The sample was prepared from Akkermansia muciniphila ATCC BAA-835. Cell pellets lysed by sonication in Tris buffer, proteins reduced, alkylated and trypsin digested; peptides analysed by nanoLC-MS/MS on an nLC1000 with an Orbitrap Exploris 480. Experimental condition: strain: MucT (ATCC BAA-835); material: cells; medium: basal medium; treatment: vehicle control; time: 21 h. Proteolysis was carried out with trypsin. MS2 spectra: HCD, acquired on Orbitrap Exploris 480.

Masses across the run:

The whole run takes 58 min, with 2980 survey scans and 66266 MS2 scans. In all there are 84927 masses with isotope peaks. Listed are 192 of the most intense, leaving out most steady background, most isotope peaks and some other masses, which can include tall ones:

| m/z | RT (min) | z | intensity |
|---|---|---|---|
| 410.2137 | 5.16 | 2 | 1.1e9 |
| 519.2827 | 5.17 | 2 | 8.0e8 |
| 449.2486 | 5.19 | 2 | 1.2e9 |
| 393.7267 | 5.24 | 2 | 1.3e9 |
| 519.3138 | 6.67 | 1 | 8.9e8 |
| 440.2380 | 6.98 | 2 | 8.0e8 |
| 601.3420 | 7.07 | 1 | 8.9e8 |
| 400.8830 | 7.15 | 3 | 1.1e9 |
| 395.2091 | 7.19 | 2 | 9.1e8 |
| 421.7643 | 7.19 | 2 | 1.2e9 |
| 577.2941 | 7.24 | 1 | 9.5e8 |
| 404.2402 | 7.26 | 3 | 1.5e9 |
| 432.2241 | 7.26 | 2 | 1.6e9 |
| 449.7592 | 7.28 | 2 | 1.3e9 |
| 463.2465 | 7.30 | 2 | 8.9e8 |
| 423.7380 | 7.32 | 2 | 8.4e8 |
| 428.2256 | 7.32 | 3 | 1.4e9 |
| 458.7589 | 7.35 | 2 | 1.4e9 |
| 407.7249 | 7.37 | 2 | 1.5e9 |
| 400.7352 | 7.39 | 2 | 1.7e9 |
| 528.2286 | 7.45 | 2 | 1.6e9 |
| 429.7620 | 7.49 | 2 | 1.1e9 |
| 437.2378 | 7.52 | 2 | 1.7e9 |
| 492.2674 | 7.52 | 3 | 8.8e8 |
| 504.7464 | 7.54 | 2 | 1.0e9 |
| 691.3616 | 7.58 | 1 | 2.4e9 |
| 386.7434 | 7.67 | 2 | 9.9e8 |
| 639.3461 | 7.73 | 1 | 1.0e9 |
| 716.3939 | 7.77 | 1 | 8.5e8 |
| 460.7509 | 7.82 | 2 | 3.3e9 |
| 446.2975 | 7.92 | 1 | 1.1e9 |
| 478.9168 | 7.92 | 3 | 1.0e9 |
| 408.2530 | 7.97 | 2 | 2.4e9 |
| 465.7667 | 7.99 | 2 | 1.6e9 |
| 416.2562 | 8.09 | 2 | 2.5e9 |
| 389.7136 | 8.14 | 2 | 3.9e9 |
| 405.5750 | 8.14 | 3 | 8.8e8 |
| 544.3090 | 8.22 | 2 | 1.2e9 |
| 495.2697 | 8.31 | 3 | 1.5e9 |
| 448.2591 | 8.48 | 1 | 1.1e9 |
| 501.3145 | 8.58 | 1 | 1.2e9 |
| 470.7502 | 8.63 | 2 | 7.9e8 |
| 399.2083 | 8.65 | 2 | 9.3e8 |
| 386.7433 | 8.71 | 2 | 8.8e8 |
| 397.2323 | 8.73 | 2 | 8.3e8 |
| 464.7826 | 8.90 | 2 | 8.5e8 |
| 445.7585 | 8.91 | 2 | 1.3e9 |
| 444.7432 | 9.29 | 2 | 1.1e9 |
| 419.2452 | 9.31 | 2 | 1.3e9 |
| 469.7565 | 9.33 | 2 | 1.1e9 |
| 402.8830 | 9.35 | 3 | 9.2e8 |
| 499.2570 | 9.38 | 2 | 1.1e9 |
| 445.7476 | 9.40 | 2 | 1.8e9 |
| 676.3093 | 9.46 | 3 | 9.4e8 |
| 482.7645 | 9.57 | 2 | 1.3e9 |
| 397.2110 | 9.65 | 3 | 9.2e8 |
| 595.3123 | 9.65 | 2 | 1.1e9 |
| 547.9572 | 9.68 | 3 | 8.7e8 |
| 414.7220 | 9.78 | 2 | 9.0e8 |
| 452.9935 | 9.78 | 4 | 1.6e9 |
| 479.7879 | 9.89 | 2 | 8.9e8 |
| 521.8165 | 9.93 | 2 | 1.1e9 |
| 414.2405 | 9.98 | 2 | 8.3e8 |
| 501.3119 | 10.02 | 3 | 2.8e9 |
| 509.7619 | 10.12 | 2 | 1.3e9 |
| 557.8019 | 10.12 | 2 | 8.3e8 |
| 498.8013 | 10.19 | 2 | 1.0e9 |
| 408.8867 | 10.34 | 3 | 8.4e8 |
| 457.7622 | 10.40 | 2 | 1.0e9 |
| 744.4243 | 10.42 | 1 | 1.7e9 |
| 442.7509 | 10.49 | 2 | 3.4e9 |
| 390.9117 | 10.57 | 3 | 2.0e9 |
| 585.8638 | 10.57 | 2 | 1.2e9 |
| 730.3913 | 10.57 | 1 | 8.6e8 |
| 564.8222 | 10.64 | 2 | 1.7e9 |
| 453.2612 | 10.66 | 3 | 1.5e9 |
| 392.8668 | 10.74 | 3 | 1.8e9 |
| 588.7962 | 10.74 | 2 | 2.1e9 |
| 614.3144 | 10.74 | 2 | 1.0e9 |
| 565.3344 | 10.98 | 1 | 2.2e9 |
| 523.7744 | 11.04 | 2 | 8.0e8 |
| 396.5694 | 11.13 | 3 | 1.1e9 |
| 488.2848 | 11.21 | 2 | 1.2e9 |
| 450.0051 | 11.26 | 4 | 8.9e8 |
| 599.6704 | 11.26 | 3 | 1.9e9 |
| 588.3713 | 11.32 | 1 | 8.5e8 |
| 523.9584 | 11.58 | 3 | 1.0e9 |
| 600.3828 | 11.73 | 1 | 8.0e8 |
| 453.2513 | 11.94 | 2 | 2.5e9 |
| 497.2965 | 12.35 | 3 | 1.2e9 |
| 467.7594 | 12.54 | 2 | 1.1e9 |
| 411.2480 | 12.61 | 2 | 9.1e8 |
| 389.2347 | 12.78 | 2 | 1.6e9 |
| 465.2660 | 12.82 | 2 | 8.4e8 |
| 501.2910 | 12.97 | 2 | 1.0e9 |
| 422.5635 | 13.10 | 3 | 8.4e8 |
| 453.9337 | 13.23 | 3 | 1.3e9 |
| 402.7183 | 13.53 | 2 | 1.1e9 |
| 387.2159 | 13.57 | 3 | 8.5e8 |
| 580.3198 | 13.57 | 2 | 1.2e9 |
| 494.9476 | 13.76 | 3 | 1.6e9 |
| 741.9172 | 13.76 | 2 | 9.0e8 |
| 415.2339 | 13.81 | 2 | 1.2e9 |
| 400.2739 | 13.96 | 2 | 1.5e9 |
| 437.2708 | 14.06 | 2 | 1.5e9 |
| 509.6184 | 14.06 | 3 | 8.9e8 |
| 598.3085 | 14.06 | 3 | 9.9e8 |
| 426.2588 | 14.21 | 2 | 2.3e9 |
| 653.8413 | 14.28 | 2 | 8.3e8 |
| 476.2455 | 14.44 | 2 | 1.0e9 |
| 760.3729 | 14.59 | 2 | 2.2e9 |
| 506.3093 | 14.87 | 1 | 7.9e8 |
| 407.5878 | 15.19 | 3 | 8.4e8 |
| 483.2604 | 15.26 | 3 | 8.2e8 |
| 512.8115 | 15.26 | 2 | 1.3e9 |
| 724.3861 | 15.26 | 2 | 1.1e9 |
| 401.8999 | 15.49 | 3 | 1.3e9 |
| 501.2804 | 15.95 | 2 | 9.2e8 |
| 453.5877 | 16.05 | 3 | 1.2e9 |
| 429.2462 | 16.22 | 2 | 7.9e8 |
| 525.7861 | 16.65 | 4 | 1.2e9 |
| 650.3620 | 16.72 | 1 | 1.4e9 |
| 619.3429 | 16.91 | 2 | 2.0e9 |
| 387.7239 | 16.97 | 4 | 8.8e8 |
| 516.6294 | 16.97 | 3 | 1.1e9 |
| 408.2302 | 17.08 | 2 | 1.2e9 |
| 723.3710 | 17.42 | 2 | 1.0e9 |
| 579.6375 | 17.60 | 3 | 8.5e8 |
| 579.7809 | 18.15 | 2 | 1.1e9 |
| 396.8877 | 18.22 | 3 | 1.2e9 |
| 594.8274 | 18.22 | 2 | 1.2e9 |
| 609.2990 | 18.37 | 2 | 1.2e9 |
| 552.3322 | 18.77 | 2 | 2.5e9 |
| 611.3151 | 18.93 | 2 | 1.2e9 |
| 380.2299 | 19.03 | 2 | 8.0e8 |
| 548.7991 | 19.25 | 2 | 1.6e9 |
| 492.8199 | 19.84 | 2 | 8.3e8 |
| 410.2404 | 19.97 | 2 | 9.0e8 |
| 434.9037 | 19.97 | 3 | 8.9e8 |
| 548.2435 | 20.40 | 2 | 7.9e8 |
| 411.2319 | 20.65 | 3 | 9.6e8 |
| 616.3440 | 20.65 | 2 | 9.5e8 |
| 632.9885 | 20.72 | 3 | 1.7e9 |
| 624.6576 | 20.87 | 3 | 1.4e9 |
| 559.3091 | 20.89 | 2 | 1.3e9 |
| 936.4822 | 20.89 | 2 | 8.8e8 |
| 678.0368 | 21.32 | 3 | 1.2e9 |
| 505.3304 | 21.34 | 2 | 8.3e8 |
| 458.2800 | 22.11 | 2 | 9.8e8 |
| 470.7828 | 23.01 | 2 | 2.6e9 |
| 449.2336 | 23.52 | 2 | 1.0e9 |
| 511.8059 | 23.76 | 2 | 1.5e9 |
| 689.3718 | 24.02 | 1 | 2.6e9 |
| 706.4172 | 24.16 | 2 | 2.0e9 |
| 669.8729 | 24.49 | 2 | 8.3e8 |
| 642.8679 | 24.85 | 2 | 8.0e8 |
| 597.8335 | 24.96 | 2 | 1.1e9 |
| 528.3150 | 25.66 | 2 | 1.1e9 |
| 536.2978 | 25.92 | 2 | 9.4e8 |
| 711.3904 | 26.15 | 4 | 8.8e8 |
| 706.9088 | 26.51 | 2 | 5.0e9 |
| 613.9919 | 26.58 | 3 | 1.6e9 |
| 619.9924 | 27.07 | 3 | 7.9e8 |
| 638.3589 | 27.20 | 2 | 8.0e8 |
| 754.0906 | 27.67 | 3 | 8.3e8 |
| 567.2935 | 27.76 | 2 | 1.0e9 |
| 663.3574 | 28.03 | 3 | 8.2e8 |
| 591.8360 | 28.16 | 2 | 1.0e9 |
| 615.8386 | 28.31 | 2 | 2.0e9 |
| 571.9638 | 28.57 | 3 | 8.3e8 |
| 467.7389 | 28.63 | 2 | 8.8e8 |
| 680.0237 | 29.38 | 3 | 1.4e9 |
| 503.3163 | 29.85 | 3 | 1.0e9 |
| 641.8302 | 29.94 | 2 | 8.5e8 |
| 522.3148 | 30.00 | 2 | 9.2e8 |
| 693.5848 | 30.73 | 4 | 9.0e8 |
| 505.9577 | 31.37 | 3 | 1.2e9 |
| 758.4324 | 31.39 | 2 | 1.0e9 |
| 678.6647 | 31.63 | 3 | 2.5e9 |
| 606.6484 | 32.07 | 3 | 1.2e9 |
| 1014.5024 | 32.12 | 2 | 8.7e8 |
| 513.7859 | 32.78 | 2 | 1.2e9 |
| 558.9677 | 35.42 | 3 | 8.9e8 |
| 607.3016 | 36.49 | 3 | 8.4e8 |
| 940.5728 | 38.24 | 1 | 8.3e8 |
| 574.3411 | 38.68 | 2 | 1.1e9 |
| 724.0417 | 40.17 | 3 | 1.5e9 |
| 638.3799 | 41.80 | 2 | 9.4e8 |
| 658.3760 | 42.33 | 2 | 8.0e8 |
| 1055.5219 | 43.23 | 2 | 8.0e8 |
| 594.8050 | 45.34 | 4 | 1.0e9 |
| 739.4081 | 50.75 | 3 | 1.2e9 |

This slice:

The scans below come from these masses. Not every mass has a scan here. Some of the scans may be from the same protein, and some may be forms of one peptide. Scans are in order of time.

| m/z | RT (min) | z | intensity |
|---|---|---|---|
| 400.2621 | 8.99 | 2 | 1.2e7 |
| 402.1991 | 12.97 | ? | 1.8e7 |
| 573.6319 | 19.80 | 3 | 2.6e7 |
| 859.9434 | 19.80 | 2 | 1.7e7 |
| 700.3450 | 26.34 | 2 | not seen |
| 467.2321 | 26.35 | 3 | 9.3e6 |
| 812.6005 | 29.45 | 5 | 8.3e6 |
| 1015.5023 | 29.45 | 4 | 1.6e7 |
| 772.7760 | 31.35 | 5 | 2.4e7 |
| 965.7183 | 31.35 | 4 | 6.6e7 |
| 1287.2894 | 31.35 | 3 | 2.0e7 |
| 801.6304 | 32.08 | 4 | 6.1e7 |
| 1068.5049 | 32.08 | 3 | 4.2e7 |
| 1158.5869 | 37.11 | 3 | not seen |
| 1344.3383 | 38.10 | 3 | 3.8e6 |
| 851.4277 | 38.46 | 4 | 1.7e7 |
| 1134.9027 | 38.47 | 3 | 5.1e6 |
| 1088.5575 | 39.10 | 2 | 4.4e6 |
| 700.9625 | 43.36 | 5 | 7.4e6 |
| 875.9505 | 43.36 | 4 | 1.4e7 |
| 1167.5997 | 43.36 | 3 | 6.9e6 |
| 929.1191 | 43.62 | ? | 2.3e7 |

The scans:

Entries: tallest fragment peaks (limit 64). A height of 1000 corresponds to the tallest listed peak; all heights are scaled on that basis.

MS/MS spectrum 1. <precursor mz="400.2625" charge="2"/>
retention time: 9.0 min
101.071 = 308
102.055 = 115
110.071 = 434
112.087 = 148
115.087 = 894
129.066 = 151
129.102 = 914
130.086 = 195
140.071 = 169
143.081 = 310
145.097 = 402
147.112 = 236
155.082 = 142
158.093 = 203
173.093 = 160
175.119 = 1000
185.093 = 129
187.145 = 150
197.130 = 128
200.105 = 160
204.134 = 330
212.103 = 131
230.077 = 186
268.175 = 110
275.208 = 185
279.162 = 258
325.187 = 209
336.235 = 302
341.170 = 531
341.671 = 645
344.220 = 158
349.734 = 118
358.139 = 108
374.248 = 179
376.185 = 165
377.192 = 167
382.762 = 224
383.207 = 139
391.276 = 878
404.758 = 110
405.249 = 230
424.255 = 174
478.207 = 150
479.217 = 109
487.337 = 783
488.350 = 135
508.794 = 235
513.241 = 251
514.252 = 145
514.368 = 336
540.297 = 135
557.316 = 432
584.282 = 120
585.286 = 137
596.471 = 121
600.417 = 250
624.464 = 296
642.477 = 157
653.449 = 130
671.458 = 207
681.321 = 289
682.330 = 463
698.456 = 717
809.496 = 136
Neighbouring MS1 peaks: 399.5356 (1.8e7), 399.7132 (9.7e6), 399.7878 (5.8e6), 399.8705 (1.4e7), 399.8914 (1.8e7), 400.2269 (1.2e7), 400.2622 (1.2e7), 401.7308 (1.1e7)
Best candidate: GAAIIKAR (secure, 99%)
Source protein: Malate dehydrogenase (mdh, B2UKY5)
Peak annotations: 175.119 = y1 +R, 374.248 = y3 +KA, 487.337 = y4 +I, 600.417 = y5 +I, 671.458 = y6 +A, 336.235 = y6++, 129.066 = b2 +GA, 200.105 = b3 +A, 158.093 = y1-NH3, 101.071 = a2, 112.087 = immonium R-NH3

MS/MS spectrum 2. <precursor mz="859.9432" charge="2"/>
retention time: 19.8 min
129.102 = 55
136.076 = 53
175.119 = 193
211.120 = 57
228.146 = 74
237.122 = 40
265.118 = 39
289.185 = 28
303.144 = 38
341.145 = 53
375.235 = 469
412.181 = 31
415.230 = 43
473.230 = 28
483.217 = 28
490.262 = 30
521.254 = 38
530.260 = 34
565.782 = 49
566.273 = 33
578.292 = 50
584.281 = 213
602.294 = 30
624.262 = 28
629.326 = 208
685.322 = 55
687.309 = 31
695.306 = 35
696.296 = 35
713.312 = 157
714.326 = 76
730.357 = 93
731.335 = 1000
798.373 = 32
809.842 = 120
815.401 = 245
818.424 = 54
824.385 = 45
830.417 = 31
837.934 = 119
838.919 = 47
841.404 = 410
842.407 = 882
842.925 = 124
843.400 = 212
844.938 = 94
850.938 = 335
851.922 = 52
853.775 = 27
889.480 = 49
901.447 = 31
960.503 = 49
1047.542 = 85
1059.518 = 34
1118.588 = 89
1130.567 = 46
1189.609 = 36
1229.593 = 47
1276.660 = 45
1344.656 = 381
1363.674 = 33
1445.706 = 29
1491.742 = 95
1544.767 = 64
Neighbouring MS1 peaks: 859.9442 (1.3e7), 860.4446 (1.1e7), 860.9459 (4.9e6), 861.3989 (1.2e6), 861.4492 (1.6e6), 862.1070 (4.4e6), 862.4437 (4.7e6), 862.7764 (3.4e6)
Best candidate: ARGASSAASAASAAVDTVR (secure, 99%)
Source protein: Malate dehydrogenase (mdh, B2UKY5)
Peak annotations: 175.119 = y1 +R, 375.235 = y3 +TV, 490.262 = y4 +D, 818.424 = y8, 889.480 = y9 +A, 960.503 = y10 +A, 1047.542 = y11 +S, 1118.588 = y12 +A, 1189.609 = y13 +A, 1276.660 = y14 +S, 1363.674 = y15 +S, 1491.742 = y17 +GA, 228.146 = b2 +AR, 530.260 = b6, 830.417 = b10, 901.447 = b11 +A, 1059.518 = b13 +SA, 1130.567 = b14 +A, 565.782 = b14++, 1344.656 = b16 +VD, 1445.706 = b17 +T, 1544.767 = b18 +V, 473.230 = y4-NH3, 211.120 = b2-NH3, 584.281 = b7-NH3, 521.254 = b13-H2O++, 850.938 = precursor-H2O++

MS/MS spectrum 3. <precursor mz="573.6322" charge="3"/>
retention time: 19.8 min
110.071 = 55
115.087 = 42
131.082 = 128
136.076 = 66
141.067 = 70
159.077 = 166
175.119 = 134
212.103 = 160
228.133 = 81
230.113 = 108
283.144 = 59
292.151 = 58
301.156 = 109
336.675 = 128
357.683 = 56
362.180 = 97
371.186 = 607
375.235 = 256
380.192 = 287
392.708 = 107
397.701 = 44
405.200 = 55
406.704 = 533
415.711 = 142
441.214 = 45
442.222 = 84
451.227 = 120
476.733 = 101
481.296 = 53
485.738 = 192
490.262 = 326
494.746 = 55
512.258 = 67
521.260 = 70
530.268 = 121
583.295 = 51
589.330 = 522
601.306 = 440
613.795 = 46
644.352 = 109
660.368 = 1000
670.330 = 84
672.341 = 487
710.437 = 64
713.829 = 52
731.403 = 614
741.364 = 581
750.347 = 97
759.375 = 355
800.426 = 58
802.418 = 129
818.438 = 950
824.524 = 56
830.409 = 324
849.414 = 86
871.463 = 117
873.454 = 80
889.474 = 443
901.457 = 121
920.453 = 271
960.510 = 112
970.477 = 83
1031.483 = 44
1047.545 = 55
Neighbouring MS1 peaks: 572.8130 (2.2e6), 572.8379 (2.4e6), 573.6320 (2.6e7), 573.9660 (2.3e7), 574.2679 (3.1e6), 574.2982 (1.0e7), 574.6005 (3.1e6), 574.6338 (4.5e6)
Same neutral mass as scan 2, in a different charge state and at about the same time. The peaks in common include scan 2's b11, y1, y3, y4, y8, y9, y10 and y11.
Best candidate: ARGASSAASAASAAVDTVR (secure, 99%)
Source protein: Malate dehydrogenase (mdh, B2UKY5)
Peak annotations: 175.119 = y1 +R, 375.235 = y3 +TV, 490.262 = y4 +D, 589.330 = y5 +V, 660.368 = y6 +A, 731.403 = y7 +A, 818.438 = y8 +S, 889.474 = y9 +A, 960.510 = y10 +A, 1047.545 = y11 +S, 530.268 = b6, 601.306 = b7 +A, 301.156 = b7++, 672.341 = b8 +A, 336.675 = b8++, 759.375 = b9 +S, 380.192 = b9++, 830.409 = b10 +A, 415.711 = b10++, 901.457 = b11 +A, 451.227 = b11++, 494.746 = b12++ +S, 800.426 = y8-H2O, 871.463 = y9-H2O, 512.258 = b6-H2O, 583.295 = b7-H2O, 292.151 = b7-H2O++, 741.364 = b9-H2O, 371.186 = b9-H2O++, 406.704 = b10-H2O++, 442.222 = b11-H2O++, 970.477 = b12-H2O, 485.738 = b12-H2O++, 521.260 = b13-H2O++, 644.352 = a8, 802.418 = a10, 873.454 = a11, 131.082 = internal AS-CO, 141.067 = internal AS-H2O, 159.077 = internal AS, 212.103 = internal SAA-H2O, 230.113 = internal SAA

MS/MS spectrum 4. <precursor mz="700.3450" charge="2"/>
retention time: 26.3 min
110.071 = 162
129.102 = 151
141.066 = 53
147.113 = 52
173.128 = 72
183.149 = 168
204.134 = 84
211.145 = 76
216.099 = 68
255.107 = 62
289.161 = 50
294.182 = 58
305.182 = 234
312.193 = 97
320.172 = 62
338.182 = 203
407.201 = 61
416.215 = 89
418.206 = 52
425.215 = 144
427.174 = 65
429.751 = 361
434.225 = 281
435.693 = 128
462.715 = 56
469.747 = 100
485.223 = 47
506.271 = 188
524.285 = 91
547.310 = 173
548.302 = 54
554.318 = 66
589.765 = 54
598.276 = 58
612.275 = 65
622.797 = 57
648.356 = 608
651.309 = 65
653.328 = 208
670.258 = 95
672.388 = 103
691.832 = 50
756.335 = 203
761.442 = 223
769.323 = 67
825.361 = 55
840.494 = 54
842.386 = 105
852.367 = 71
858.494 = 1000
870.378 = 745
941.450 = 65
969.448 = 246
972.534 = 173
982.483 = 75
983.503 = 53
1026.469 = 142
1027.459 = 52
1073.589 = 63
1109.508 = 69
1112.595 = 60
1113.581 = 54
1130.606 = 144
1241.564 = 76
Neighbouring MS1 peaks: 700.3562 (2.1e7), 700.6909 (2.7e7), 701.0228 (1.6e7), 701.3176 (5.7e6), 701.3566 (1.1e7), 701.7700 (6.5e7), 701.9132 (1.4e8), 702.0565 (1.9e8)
Best candidate: FFAMTRLDENR (probable, 90%)
Source protein: Malate dehydrogenase (mdh, B2UKY5)
Peak annotations: 289.161 = y2 +NR, 418.206 = y3 +E, 598.276 = b5, 434.225 = b7++ +RL, 982.483 = b8 +D, 338.182 = a3, 691.832 = precursor-NH3++
Another precursor seems to contribute: SIHSVECNVGTNPITIETGK (3+, m/z 700.36): 147.113 = y1, 204.134 = y2, 305.182 = y3, 425.215 = b4, 524.285 = b5, 547.310 = y5, 648.356 = y6, 653.328 = b6, 756.335 = b7, 761.442 = y7, 858.494 = y8, 870.378 = b8, 969.448 = b9, 972.534 = y9, 1026.469 = b10, 1073.589 = y10, 1130.606 = y11, 1241.564 = b12

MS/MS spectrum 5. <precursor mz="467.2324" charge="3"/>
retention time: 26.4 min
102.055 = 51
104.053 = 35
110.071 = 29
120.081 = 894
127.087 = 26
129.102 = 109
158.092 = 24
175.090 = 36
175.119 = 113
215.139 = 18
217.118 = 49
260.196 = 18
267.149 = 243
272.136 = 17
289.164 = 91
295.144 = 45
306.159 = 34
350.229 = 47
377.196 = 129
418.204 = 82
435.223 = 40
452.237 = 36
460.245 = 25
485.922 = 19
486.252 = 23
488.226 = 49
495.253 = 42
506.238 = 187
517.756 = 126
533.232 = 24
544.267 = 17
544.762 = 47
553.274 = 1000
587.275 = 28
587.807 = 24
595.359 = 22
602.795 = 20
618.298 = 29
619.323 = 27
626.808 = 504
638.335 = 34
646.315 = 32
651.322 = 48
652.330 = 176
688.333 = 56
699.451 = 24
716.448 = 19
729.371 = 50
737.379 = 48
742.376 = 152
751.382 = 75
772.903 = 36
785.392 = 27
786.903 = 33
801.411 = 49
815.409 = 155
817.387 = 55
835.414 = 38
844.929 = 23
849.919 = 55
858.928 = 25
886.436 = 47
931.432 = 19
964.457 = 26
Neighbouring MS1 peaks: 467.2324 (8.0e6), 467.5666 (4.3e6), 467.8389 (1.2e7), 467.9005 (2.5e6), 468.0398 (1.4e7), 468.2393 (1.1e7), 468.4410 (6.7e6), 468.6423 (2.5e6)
Best candidate: FFAMTRLDENR (secure, 99%)
Source protein: Malate dehydrogenase (mdh, B2UKY5)
Peak annotations: 175.119 = y1 +R, 289.164 = y2 +N, 418.204 = y3 +E, 533.232 = y4 +D, 646.315 = y5 +L, 452.237 = y7++ +TR, 517.756 = y8++ +M, 553.274 = y9++ +A, 626.808 = y10++ +F, 295.144 = b2 +FF, 158.092 = y1-NH3, 272.136 = y2-NH3, 785.392 = y6-NH3, 886.436 = y7-NH3, 544.267 = y9-H2O++, 544.762 = y9-NH3++, 618.298 = y10-NH3++, 267.149 = a2, 102.055 = immonium E, 104.053 = immonium M, 120.081 = immonium F

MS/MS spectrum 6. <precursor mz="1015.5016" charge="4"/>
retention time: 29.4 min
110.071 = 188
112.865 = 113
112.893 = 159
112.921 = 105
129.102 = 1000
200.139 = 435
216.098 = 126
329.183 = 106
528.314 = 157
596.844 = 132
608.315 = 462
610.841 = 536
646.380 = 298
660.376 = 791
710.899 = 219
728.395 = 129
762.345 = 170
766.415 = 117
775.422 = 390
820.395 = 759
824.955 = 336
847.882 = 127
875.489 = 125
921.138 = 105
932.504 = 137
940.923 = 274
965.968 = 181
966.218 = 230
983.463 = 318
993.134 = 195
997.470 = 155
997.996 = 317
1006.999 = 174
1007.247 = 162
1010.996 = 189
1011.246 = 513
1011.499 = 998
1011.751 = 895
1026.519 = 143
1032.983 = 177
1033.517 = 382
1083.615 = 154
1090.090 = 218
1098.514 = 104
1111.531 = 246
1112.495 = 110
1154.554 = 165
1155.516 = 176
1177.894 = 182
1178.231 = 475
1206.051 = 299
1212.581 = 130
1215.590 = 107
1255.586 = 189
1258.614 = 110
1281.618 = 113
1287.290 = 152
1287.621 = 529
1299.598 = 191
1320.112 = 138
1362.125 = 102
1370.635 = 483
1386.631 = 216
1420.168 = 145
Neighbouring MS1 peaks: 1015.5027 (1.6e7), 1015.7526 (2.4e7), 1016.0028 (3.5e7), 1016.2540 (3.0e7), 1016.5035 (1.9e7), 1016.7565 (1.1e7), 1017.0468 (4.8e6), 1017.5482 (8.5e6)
Best candidate: AKSQLAEKAGVHVTEVTNMAIWGNHSSTQYPDFTNAR (secure, 99%)
Source protein: Malate dehydrogenase (mdh, B2UKY5)
Peak annotations: 608.315 = y5, 820.395 = y7 +PD, 983.463 = y8 +Y, 1111.531 = y9 +Q, 1212.581 = y10 +T, 1299.598 = y11 +S, 1386.631 = y12 +S, 762.345 = y13++ +H, 847.882 = y15++ +GN, 940.923 = y16++ +W, 997.470 = y17++ +I, 1032.983 = y18++ +A, 1098.514 = y19++ +M, 1155.516 = y20++ +N, 1206.051 = y21++ +T, 1255.586 = y22++ +V, 1320.112 = y23++ +E, 1370.635 = y24++ +T, 1420.168 = y25++ +V, 1177.894 = y32+++, 1215.590 = y33+++ +L, 1287.290 = y35+++ +SQ, 200.139 = b2 +AK, 528.314 = b5 +SQL, 728.395 = b7 +AE, 1083.615 = b11, 610.841 = b12++ +H, 660.376 = b13++ +V, 710.899 = b14++ +T, 775.422 = b15++ +E, 824.955 = b16++ +V, 875.489 = b17++ +T, 932.504 = b18++ +N, 1090.090 = b21++ +MAI, 1362.125 = y24-NH3++, 766.415 = b15-H2O++, 1010.996 = precursor-H2O++++, 1011.246 = precursor-NH3++++, 216.098 = internal SQ, 329.183 = internal SQL, 110.071 = immonium H, 1011.499 = precursor-NH3++++ M+1, 1011.751 = precursor-NH3++++ M+2, 1178.231 = y32+++ M+1, 1287.621 = y35+++ M+1

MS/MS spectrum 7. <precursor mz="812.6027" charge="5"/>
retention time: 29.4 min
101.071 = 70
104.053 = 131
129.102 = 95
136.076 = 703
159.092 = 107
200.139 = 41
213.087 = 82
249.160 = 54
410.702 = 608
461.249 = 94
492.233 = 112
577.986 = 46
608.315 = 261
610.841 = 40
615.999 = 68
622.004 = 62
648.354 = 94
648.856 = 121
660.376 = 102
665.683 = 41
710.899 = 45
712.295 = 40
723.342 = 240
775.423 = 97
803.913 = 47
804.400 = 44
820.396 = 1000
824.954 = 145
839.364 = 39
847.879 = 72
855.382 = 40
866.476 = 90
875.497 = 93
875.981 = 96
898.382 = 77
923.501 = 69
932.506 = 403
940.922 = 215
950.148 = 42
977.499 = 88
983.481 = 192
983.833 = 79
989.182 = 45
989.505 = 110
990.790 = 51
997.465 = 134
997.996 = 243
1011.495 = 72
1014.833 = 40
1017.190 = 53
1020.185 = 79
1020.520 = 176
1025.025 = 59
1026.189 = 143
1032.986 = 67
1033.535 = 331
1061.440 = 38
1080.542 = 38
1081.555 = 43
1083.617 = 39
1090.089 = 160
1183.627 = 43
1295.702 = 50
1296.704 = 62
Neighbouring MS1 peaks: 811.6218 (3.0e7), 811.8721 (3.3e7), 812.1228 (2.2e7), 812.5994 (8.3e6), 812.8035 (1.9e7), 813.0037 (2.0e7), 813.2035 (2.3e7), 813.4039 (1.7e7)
The same neutral mass as scan 6, in a different charge state and at about the same time. Recurring here: scan 6's b18++, b21++, y5, y7, y15++, y16++, y17++ and y18++.
Best candidate: AKSQLAEKAGVHVTEVTNMAIWGNHSSTQYPDFTNAR (secure, 99%)
Source protein: Malate dehydrogenase (mdh, B2UKY5)
Peak annotations: 461.249 = y4, 608.315 = y5 +F, 723.342 = y6 +D, 820.396 = y7 +P, 410.702 = y7++, 492.233 = y8++ +Y, 847.879 = y15++, 940.922 = y16++ +W, 997.465 = y17++ +I, 1032.986 = y18++ +A, 200.139 = b2 +AK, 1083.617 = b11, 610.841 = b12++ +H, 660.376 = b13++ +V, 710.899 = b14++ +T, 775.423 = b15++ +E, 824.954 = b16++ +V, 932.506 = b18++ +TN, 622.004 = b18+++, 665.683 = b19+++ +M, 1033.535 = b20++ +A, 1090.089 = b21++ +I, 1026.189 = b29+++, 1080.542 = b30+++ +Y, 839.364 = y15-NH3++, 866.476 = b17-H2O++, 923.501 = b18-H2O++, 989.505 = b19-NH3++, 1025.025 = b20-NH3++, 213.087 = internal PD, 101.071 = immonium Q, 104.053 = immonium M, 136.076 = immonium Y, 159.092 = immonium W

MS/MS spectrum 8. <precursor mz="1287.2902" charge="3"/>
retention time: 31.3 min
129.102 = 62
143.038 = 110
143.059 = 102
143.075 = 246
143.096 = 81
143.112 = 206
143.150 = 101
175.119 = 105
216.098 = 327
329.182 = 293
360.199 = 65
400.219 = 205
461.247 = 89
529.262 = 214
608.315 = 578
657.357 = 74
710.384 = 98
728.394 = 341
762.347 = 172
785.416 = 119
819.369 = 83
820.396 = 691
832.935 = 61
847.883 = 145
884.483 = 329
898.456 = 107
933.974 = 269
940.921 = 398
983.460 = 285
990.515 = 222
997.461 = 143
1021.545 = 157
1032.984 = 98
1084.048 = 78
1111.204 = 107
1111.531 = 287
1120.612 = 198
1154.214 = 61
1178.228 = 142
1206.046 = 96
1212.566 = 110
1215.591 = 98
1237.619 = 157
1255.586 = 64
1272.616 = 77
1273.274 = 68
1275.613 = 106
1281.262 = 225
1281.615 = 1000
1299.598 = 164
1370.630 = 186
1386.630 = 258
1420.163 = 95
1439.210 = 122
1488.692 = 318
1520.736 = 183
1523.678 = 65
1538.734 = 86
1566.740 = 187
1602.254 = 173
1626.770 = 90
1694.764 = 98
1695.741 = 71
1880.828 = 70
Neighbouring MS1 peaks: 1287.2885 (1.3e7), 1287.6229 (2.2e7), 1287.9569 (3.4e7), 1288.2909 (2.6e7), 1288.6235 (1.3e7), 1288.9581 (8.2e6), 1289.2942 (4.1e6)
Relative to scan 7, this peptide measures about 199.13 Da lighter. The peaks in common include scan 7's y4, y5, y7, y15++, y16++, y17++ and y18++. Shifted by that mass, divided by the ion's charge: scan 7's b11 to 884.483 (b9 here), b18++ to 832.935 (b16++ here), b20++ to 933.974 (b18++ here), b21++ to 990.515 (b19++ here).
Best candidate: SQLAEKAGVHVTEVTNMAIWGNHSSTQYPDFTNAR (secure, 99%)
Source protein: Malate dehydrogenase (mdh, B2UKY5)
Peak annotations: 175.119 = y1 +R, 360.199 = y3 +NA, 461.247 = y4 +T, 608.315 = y5 +F, 820.396 = y7 +PD, 983.460 = y8 +Y, 1212.566 = y10 +TQ, 1299.598 = y11 +S, 1386.630 = y12 +S, 1523.678 = y13 +H, 762.347 = y13++, 819.369 = y14++ +N, 1694.764 = y15 +G, 847.883 = y15++, 1880.828 = y16 +W, 940.921 = y16++, 997.461 = y17++ +I, 1032.984 = y18++ +A, 1206.046 = y21++ +TNM, 1255.586 = y22++ +V, 1370.630 = y24++ +TE, 1420.163 = y25++ +V, 1488.692 = y26++ +H, 1566.740 = y28++ +GV, 1602.254 = y29++ +A, 1215.591 = y33+++, 216.098 = b2 +SQ, 329.182 = b3 +L, 400.219 = b4 +A, 529.262 = b5 +E, 657.357 = b6 +K, 728.394 = b7 +A, 785.416 = b8 +G, 884.483 = b9 +V, 1021.545 = b10 +H, 1120.612 = b11 +V, 832.935 = b16++, 898.456 = b17++ +M, 933.974 = b18++ +A, 990.515 = b19++ +I, 1237.619 = b23++, 1439.210 = b27++, 1520.736 = b28++ +Y, 1626.770 = b30++ +PD, 710.384 = b7-H2O, 1272.616 = b24-NH3++, 1281.615 = precursor-NH3+++

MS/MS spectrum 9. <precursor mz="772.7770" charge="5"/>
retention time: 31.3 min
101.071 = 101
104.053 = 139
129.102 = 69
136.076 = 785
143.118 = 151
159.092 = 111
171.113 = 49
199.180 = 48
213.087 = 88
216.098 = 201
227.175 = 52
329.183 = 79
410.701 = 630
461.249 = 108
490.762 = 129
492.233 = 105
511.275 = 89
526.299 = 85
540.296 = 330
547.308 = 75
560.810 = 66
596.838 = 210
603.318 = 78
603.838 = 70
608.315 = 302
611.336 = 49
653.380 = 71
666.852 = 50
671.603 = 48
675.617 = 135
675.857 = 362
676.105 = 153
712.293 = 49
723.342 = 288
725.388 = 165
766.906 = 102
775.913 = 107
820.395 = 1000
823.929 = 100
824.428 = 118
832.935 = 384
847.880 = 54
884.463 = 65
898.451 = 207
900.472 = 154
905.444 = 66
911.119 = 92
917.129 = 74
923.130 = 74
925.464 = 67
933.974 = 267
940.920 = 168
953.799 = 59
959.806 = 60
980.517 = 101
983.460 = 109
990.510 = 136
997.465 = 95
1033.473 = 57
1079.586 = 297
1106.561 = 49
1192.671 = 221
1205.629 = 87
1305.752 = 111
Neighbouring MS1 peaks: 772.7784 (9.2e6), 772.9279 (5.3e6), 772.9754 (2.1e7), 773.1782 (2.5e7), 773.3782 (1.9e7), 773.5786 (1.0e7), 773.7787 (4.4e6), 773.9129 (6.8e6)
Same neutral mass as scan 8, in a different charge state and at about the same time. Shared peaks include scan 8's b19++, y4, y5, y7, y8, y15++, y16++ and y17++.
Best candidate: SQLAEKAGVHVTEVTNMAIWGNHSSTQYPDFTNAR (secure, 99%)
Source protein: Malate dehydrogenase (mdh, B2UKY5)
Peak annotations: 461.249 = y4, 608.315 = y5 +F, 723.342 = y6 +D, 820.395 = y7 +P, 410.701 = y7++, 983.460 = y8 +Y, 492.233 = y8++, 847.880 = y15++, 940.920 = y16++ +W, 997.465 = y17++ +I, 216.098 = b2 +SQ, 329.183 = b3 +L, 511.275 = b10++, 560.810 = b11++ +V, 611.336 = b12++ +T, 675.857 = b13++ +E, 725.388 = b14++ +V, 775.913 = b15++ +T, 832.935 = b16++ +N, 898.451 = b17++ +M, 933.974 = b18++ +A, 990.510 = b19++ +I, 959.806 = b27+++, 666.852 = b13-H2O++, 766.906 = b15-H2O++, 823.929 = b16-H2O++, 824.428 = b16-NH3++, 925.464 = b18-NH3++, 213.087 = internal PD, 101.071 = immonium Q, 104.053 = immonium M, 136.076 = immonium Y, 159.092 = immonium W

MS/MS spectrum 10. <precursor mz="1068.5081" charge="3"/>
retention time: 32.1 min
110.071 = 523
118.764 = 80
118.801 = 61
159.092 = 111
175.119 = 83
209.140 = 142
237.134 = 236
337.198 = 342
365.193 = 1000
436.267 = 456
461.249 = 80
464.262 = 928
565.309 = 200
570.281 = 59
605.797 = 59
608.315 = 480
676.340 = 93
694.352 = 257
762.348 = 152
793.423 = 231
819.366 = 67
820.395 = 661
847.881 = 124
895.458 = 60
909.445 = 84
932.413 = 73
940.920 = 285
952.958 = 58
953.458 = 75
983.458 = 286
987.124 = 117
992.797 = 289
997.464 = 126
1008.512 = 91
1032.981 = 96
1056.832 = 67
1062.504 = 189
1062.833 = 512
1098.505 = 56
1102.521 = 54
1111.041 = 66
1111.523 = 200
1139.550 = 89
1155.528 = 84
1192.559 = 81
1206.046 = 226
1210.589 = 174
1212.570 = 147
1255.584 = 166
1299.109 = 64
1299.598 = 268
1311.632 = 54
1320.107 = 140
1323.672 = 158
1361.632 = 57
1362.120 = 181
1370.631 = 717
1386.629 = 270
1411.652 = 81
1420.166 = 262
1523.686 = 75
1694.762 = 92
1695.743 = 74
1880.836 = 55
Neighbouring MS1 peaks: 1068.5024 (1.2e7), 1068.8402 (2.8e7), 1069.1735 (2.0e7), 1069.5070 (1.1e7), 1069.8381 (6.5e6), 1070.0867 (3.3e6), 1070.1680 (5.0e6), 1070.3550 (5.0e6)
Relative to scan 9, this peptide measures about 656.35 Da lighter. The peaks in common include scan 9's y4, y5, y7, y8, y15++, y16++ and y17++. Shifted by that mass, divided by the ion's charge: that scan's b17++ to 570.281 (b11++ here), b18++ to 605.797 (b12++ here).
Best candidate: AGVHVTEVTNMAIWGNHSSTQYPDFTNAR (secure, 99%)
Source protein: Malate dehydrogenase (mdh, B2UKY5)
Peak annotations: 175.119 = y1 +R, 461.249 = y4 +TNA, 608.315 = y5 +F, 820.395 = y7 +PD, 983.458 = y8 +Y, 1111.523 = y9 +Q, 1212.570 = y10 +T, 1299.598 = y11 +S, 1386.629 = y12 +S, 1523.686 = y13 +H, 762.348 = y13++, 819.366 = y14++ +N, 1694.762 = y15 +G, 847.881 = y15++, 1880.836 = y16 +W, 940.920 = y16++, 997.464 = y17++ +I, 1032.981 = y18++ +A, 1098.505 = y19++ +M, 1155.528 = y20++ +N, 1206.046 = y21++ +T, 1255.584 = y22++ +V, 1320.107 = y23++ +E, 1370.631 = y24++ +T, 1420.166 = y25++ +V, 992.797 = y26+++ +H, 365.193 = b4, 464.262 = b5 +V, 565.309 = b6 +T, 694.352 = b7 +E, 793.423 = b8 +V, 1008.512 = b10 +TN, 1139.550 = b11 +M, 570.281 = b11++, 1210.589 = b12 +A, 605.797 = b12++, 1323.672 = b13 +I, 909.445 = b17++, 952.958 = b18++ +S, 1192.559 = b22++, 932.413 = y16-NH3++, 1361.632 = y24-H2O++, 1362.120 = y24-NH3++, 1411.652 = y25-NH3++, 676.340 = b7-H2O, 1102.521 = b21-NH3++, 337.198 = a4, 436.267 = a5, 1062.504 = precursor-H2O+++, 1062.833 = precursor-NH3+++, 209.140 = internal VH-CO, 237.134 = internal VH, 110.071 = immonium H, 159.092 = immonium W, 953.458 = b18++ M+1

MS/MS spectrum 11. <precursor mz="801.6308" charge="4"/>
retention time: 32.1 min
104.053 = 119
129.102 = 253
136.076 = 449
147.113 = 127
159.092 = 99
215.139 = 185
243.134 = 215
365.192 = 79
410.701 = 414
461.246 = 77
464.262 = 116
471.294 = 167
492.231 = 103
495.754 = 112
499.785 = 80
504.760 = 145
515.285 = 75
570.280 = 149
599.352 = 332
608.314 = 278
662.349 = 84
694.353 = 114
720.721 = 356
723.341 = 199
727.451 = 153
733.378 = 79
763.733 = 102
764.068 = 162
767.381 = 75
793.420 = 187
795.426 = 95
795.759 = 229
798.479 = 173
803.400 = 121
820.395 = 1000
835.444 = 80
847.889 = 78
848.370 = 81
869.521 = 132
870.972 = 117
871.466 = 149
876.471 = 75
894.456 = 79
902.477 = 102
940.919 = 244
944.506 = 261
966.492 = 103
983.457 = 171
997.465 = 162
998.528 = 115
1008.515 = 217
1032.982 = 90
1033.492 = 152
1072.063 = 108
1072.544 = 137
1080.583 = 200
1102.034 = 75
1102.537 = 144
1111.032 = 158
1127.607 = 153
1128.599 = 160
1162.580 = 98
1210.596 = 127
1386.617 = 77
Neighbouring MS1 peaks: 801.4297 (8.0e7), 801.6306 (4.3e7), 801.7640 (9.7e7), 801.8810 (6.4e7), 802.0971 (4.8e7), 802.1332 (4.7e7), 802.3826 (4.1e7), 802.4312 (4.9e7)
Same neutral mass as scan 10, in a different charge state and at about the same time. Shared peaks include that scan's y5, y7, y8, y12, y15++, y16++, y17++ and y18++.
Best candidate: AGVHVTEVTNMAIWGNHSSTQYPDFTNAR (secure, 99%)
Source protein: Malate dehydrogenase (mdh, B2UKY5)
Peak annotations: 461.246 = y4, 608.314 = y5 +F, 723.341 = y6 +D, 820.395 = y7 +P, 410.701 = y7++, 983.457 = y8 +Y, 492.231 = y8++, 1386.617 = y12, 847.889 = y15++ +GNH, 940.919 = y16++ +W, 997.465 = y17++ +I, 1032.982 = y18++ +A, 365.192 = b4, 464.262 = b5 +V, 694.353 = b7 +TE, 793.420 = b8 +V, 1008.515 = b10 +TN, 504.760 = b10++, 570.280 = b11++ +M, 1210.596 = b12 +A, 662.349 = b13++ +I, 1111.032 = b21++, 495.754 = b10-H2O++, 1102.034 = b21-H2O++, 104.053 = immonium M, 136.076 = immonium Y, 159.092 = immonium W, 1033.492 = y18++ M+1, 1102.537 = b21-H2O++ M+1
Another precursor seems to contribute: IESGKFAKDWLEEAAKGAPNLK (3+, m/z 801.43): 147.113 = y1, 243.134 = b2, 471.294 = y4, 515.285 = b5, 599.352 = y6, 727.451 = y7, 798.479 = y8, 869.521 = y9, 1127.607 = y11

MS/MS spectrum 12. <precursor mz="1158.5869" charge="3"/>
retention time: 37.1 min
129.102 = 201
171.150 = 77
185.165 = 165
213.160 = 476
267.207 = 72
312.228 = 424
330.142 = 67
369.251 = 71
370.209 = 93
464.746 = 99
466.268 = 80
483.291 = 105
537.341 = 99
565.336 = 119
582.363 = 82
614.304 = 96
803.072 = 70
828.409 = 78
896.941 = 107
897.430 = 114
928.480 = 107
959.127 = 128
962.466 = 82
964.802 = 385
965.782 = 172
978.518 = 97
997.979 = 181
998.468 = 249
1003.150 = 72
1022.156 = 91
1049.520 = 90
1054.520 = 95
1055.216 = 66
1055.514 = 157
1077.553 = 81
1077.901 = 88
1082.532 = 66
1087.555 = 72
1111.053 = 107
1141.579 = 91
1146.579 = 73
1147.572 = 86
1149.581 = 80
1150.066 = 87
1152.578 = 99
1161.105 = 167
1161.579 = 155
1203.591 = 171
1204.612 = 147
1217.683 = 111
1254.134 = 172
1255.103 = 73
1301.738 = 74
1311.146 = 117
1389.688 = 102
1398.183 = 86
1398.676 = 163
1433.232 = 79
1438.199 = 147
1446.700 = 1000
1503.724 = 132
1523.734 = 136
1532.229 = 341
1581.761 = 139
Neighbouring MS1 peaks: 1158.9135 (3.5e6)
Best candidate: VLVVGNPC[Propionamide]NTNALIAMHNASGVPSDRFFAMTR (probable, 90%)
Source protein: Malate dehydrogenase (mdh, B2UKY5)
Peak annotations: 928.480 = y7, 464.746 = y7++, 614.304 = y10++ +PSD, 828.409 = y15++, 896.941 = y16++ +H, 962.466 = y17++ +M, 997.979 = y18++ +A, 1054.520 = y19++ +I, 1111.053 = y20++ +L, 1146.579 = y21++ +A, 1203.591 = y22++ +N, 1254.134 = y23++ +T, 1311.146 = y24++ +N, 1398.183 = y25++ +C[Propionamide], 1446.700 = y26++ +P, 1503.724 = y27++ +N, 1532.229 = y28++ +G, 1581.761 = y29++ +V, 213.160 = b2 +VL, 312.228 = b3 +V, 582.363 = b6 +VGN, 1523.734 = y14-H2O, 1438.199 = y26-NH3++, 565.336 = b6-NH3, 185.165 = a2, 1152.578 = precursor-H2O+++, 330.142 = internal NTN, 369.251 = internal LVVG, 370.209 = internal VVGN, 1398.676 = y25++ M+1

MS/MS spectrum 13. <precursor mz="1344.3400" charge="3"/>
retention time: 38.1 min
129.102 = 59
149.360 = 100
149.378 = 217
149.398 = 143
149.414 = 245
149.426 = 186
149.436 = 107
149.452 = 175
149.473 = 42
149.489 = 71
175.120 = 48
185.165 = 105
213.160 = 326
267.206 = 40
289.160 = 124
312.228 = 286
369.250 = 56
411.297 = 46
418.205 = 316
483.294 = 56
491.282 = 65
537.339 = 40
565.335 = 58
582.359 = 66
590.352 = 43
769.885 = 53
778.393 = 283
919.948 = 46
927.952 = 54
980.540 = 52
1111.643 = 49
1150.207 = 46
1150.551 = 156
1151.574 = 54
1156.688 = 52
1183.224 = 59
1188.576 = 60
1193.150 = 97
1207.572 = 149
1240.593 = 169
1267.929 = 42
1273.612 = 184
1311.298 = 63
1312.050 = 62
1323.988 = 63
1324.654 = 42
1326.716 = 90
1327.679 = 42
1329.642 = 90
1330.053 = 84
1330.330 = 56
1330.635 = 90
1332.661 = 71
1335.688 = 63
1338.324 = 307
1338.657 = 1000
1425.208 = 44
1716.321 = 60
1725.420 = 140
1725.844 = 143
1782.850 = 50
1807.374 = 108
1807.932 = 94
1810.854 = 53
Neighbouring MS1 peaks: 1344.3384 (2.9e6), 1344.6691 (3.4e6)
Best candidate: VLVVGNPCNTNALIAMHNASGVPSDRFFAMTRLDENR with an M+1 precursor (uncertain, 40%); VLVVGNPCNTNALIAMHN[Deamidated]ASGVPSDRFFAMTRLDENR (outside chance, 25%); VLVVGNPCNTN[Deamidated]ALIAMHNASGVPSDRFFAMTRLDENR (outside chance, 10%); VLVVGNPCN[Deamidated]TNALIAMHNASGVPSDRFFAMTRLDENR (outside chance, 10%)
Source protein: Malate dehydrogenase (mdh, B2UKY5), if the peptide is right
Peak annotations (best match): 175.120 = y1 +R, 289.160 = y2 +N, 418.205 = y3 +E, 778.393 = y12++, 927.952 = y15++ +PSD, 213.160 = b2 +VL, 312.228 = b3 +V, 411.297 = b4 +V, 582.359 = b6 +GN, 769.885 = y12-NH3++, 1716.321 = y31-NH3++, 565.335 = b6-NH3, 185.165 = a2, 1338.324 = precursor-NH3+++, 369.250 = internal LVVG, 1338.657 = precursor-NH3+++ M+1

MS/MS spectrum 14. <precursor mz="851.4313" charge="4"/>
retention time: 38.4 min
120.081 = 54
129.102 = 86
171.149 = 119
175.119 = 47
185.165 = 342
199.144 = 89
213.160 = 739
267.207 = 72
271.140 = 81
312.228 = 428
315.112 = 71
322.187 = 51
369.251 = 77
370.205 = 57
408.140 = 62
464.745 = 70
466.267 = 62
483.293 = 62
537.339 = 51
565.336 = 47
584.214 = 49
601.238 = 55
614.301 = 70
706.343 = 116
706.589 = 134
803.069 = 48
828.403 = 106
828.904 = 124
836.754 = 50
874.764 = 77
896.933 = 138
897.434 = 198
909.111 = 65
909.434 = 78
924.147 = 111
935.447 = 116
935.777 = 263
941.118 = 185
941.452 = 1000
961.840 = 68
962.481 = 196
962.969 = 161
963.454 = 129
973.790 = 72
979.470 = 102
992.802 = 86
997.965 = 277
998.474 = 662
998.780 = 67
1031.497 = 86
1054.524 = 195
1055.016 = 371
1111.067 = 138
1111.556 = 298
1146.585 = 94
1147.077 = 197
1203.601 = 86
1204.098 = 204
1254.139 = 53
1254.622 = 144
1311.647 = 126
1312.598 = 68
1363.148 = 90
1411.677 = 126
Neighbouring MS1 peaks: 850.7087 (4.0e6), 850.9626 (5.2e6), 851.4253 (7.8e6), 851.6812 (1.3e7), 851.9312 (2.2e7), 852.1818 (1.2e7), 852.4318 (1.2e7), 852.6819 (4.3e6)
Relative to scan 12, the neutral mass is about 71.04 Da lighter. The peaks in common include scan 12's y15++, y16++, y18++, y19++, y20++, y21++, y22++ and y23++.
Best candidate: VLVVGNPCNTNALIAMHNASGVPSDRFFAMTR (probable, 90%)
Source protein: Malate dehydrogenase (mdh, B2UKY5)
Peak annotations: 175.119 = y1 +R, 464.745 = y7++, 614.301 = y10++ +PSD, 828.403 = y15++, 896.933 = y16++ +H, 997.965 = y18++ +AM, 1054.524 = y19++ +I, 1111.067 = y20++ +L, 1146.585 = y21++ +A, 1203.601 = y22++ +N, 1254.139 = y23++ +T, 941.118 = y26+++ +PCN, 213.160 = b2 +VL, 312.228 = b3 +V, 1111.556 = b11, 565.336 = b6-NH3, 185.165 = a2, 271.140 = internal VGN, 315.112 = internal NPC, 369.251 = internal LVVG, 601.238 = internal PCNTNA, 120.081 = immonium F, 828.904 = y15++ M+1, 897.434 = y16++ M+1, 1204.098 = y22++ M+1

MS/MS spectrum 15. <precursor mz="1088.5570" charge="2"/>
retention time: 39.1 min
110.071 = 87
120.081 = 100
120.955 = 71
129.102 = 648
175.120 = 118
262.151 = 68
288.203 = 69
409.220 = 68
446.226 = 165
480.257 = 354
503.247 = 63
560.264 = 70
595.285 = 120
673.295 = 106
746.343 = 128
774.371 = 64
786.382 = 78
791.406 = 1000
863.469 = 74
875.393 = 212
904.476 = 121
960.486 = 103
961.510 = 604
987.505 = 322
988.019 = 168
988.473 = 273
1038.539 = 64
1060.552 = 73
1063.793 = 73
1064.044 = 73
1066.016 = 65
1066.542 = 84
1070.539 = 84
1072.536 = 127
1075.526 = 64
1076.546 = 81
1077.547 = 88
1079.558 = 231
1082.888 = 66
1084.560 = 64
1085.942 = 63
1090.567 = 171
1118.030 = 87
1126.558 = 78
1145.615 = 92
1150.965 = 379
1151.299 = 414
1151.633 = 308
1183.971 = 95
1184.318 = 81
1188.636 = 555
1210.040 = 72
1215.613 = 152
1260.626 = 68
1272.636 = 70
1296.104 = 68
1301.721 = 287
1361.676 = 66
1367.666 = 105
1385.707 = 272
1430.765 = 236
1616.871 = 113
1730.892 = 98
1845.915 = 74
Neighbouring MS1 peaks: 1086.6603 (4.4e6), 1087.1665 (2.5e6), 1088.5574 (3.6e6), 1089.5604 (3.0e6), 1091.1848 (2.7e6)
Best candidate: TTKDGGWEIVQGLPVDAFSR (secure, 99%)
Source protein: Malate dehydrogenase (mdh, B2UKY5)
Peak annotations: 175.120 = y1 +R, 262.151 = y2 +S, 409.220 = y3 +F, 480.257 = y4 +A, 595.285 = y5 +D, 791.406 = y7 +PV, 961.510 = y9 +GL, 1188.636 = y11 +VQ, 1301.721 = y12 +I, 1430.765 = y13 +E, 1730.892 = y16 +GGW, 1845.915 = y17 +D, 987.505 = y18++ +K, 446.226 = b4, 503.247 = b5 +G, 560.264 = b6 +G, 746.343 = b7 +W, 875.393 = b8 +E, 988.473 = b9 +I, 1215.613 = b11 +VQ, 1272.636 = b12 +G, 1385.707 = b13 +L, 774.371 = y7-NH3, 1072.536 = y10-NH3, 960.486 = a9, 1079.558 = precursor-H2O++, 120.081 = immonium F

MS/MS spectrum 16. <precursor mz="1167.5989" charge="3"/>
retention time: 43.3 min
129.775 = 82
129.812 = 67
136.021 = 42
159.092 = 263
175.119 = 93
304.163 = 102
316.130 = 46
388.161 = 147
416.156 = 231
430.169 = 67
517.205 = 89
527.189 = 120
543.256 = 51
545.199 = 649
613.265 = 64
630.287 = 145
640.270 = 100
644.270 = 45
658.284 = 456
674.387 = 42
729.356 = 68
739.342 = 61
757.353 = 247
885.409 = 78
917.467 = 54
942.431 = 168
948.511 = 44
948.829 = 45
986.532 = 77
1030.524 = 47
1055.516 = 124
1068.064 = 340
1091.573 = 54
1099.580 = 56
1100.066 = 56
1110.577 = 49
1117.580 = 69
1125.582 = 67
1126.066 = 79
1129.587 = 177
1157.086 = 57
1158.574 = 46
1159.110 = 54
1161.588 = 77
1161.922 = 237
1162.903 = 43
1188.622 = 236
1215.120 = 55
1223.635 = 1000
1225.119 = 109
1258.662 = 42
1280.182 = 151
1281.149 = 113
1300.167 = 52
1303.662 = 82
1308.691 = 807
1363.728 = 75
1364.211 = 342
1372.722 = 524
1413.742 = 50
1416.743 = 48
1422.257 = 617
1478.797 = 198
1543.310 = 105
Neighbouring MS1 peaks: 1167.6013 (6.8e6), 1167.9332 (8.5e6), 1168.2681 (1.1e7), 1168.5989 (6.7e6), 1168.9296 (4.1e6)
Best candidate: DGGWEIVQGLPVDAFSREKIDATVNELKEER (secure, 99%)
Source protein: Malate dehydrogenase (mdh, B2UKY5)
Peak annotations: 175.119 = y1 +R, 304.163 = y2 +E, 674.387 = y5 +LKE, 917.467 = y7 +NE, 1117.580 = y9 +TV, 1188.622 = y10 +A, 1303.662 = y11 +D, 1416.743 = y12 +I, 1068.064 = y18++, 1125.582 = y19++ +D, 1223.635 = y21++ +PV, 1280.182 = y22++ +L, 1308.691 = y23++ +G, 1372.722 = y24++ +Q, 1422.257 = y25++ +V, 1478.797 = y26++ +I, 1543.310 = y27++ +E, 416.156 = b4, 545.199 = b5 +E, 658.284 = b6 +I, 757.353 = b7 +V, 885.409 = b8 +Q, 942.431 = b9 +G, 1055.516 = b10 +L, 1099.580 = b20++, 1157.086 = b21++ +D, 1215.120 = y21-NH3++, 1300.167 = y23-NH3++, 1363.728 = y24-H2O++, 1364.211 = y24-NH3++, 1413.742 = y25-NH3++, 527.189 = b5-H2O, 640.270 = b6-H2O, 739.342 = b7-H2O, 388.161 = a4, 517.205 = a5, 630.287 = a6, 729.356 = a7, 1161.588 = precursor-H2O+++, 1161.922 = precursor-NH3+++, 316.130 = internal WE, 159.092 = immonium W

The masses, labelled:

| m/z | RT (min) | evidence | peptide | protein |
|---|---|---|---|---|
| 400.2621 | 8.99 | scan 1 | GAAIIKAR | mdh |
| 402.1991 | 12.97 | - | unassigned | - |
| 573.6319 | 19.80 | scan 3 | ARGASSAASAASAAVDTVR | mdh |
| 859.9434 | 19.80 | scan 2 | ARGASSAASAASAAVDTVR | mdh |
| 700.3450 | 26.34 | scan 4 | FFAMTRLDENR | mdh |
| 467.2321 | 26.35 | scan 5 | FFAMTRLDENR | mdh |
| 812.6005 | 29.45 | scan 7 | AKSQLAEKAGVHVTEVTNMAIWGNHSSTQYPDFTNAR | mdh |
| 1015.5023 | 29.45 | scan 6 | AKSQLAEKAGVHVTEVTNMAIWGNHSSTQYPDFTNAR | mdh |
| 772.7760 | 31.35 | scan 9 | SQLAEKAGVHVTEVTNMAIWGNHSSTQYPDFTNAR | mdh |
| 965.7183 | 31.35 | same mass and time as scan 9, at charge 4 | SQLAEKAGVHVTEVTNMAIWGNHSSTQYPDFTNAR | mdh |
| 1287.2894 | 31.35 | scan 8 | SQLAEKAGVHVTEVTNMAIWGNHSSTQYPDFTNAR | mdh |
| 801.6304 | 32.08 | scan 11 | AGVHVTEVTNMAIWGNHSSTQYPDFTNAR | mdh |
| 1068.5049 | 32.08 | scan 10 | AGVHVTEVTNMAIWGNHSSTQYPDFTNAR | mdh |
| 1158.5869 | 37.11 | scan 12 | VLVVGNPC[Propionamide]NTNALIAMHNASGVPSDRFFAMTR | mdh |
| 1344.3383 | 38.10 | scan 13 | VLVVGNPCNTNALIAMHNASGVPSDRFFAMTRLDENR with an M+1 precursor (only a guess) | mdh, if the peptide is right |
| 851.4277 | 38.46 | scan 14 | VLVVGNPCNTNALIAMHNASGVPSDRFFAMTR | mdh |
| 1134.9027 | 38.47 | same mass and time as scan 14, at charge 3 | VLVVGNPCNTNALIAMHNASGVPSDRFFAMTR | mdh |
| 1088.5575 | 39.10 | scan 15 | TTKDGGWEIVQGLPVDAFSR | mdh |
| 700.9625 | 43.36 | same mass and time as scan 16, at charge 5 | DGGWEIVQGLPVDAFSREKIDATVNELKEER | mdh |
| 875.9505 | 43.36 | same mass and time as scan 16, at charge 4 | DGGWEIVQGLPVDAFSREKIDATVNELKEER | mdh |
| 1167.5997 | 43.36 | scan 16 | DGGWEIVQGLPVDAFSREKIDATVNELKEER | mdh |
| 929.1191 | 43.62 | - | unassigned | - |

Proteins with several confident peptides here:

- Scans 1, 2, 3, 4, 5, 6, 7, 8, 9, 10, 11, 12, 14, 15 and 16: 9 peptides of Malate dehydrogenase (mdh, B2UKY5). These scans cover residues 126-199, 227-251 and 287-320 of its 329 residues. Scan 13 may belong here too.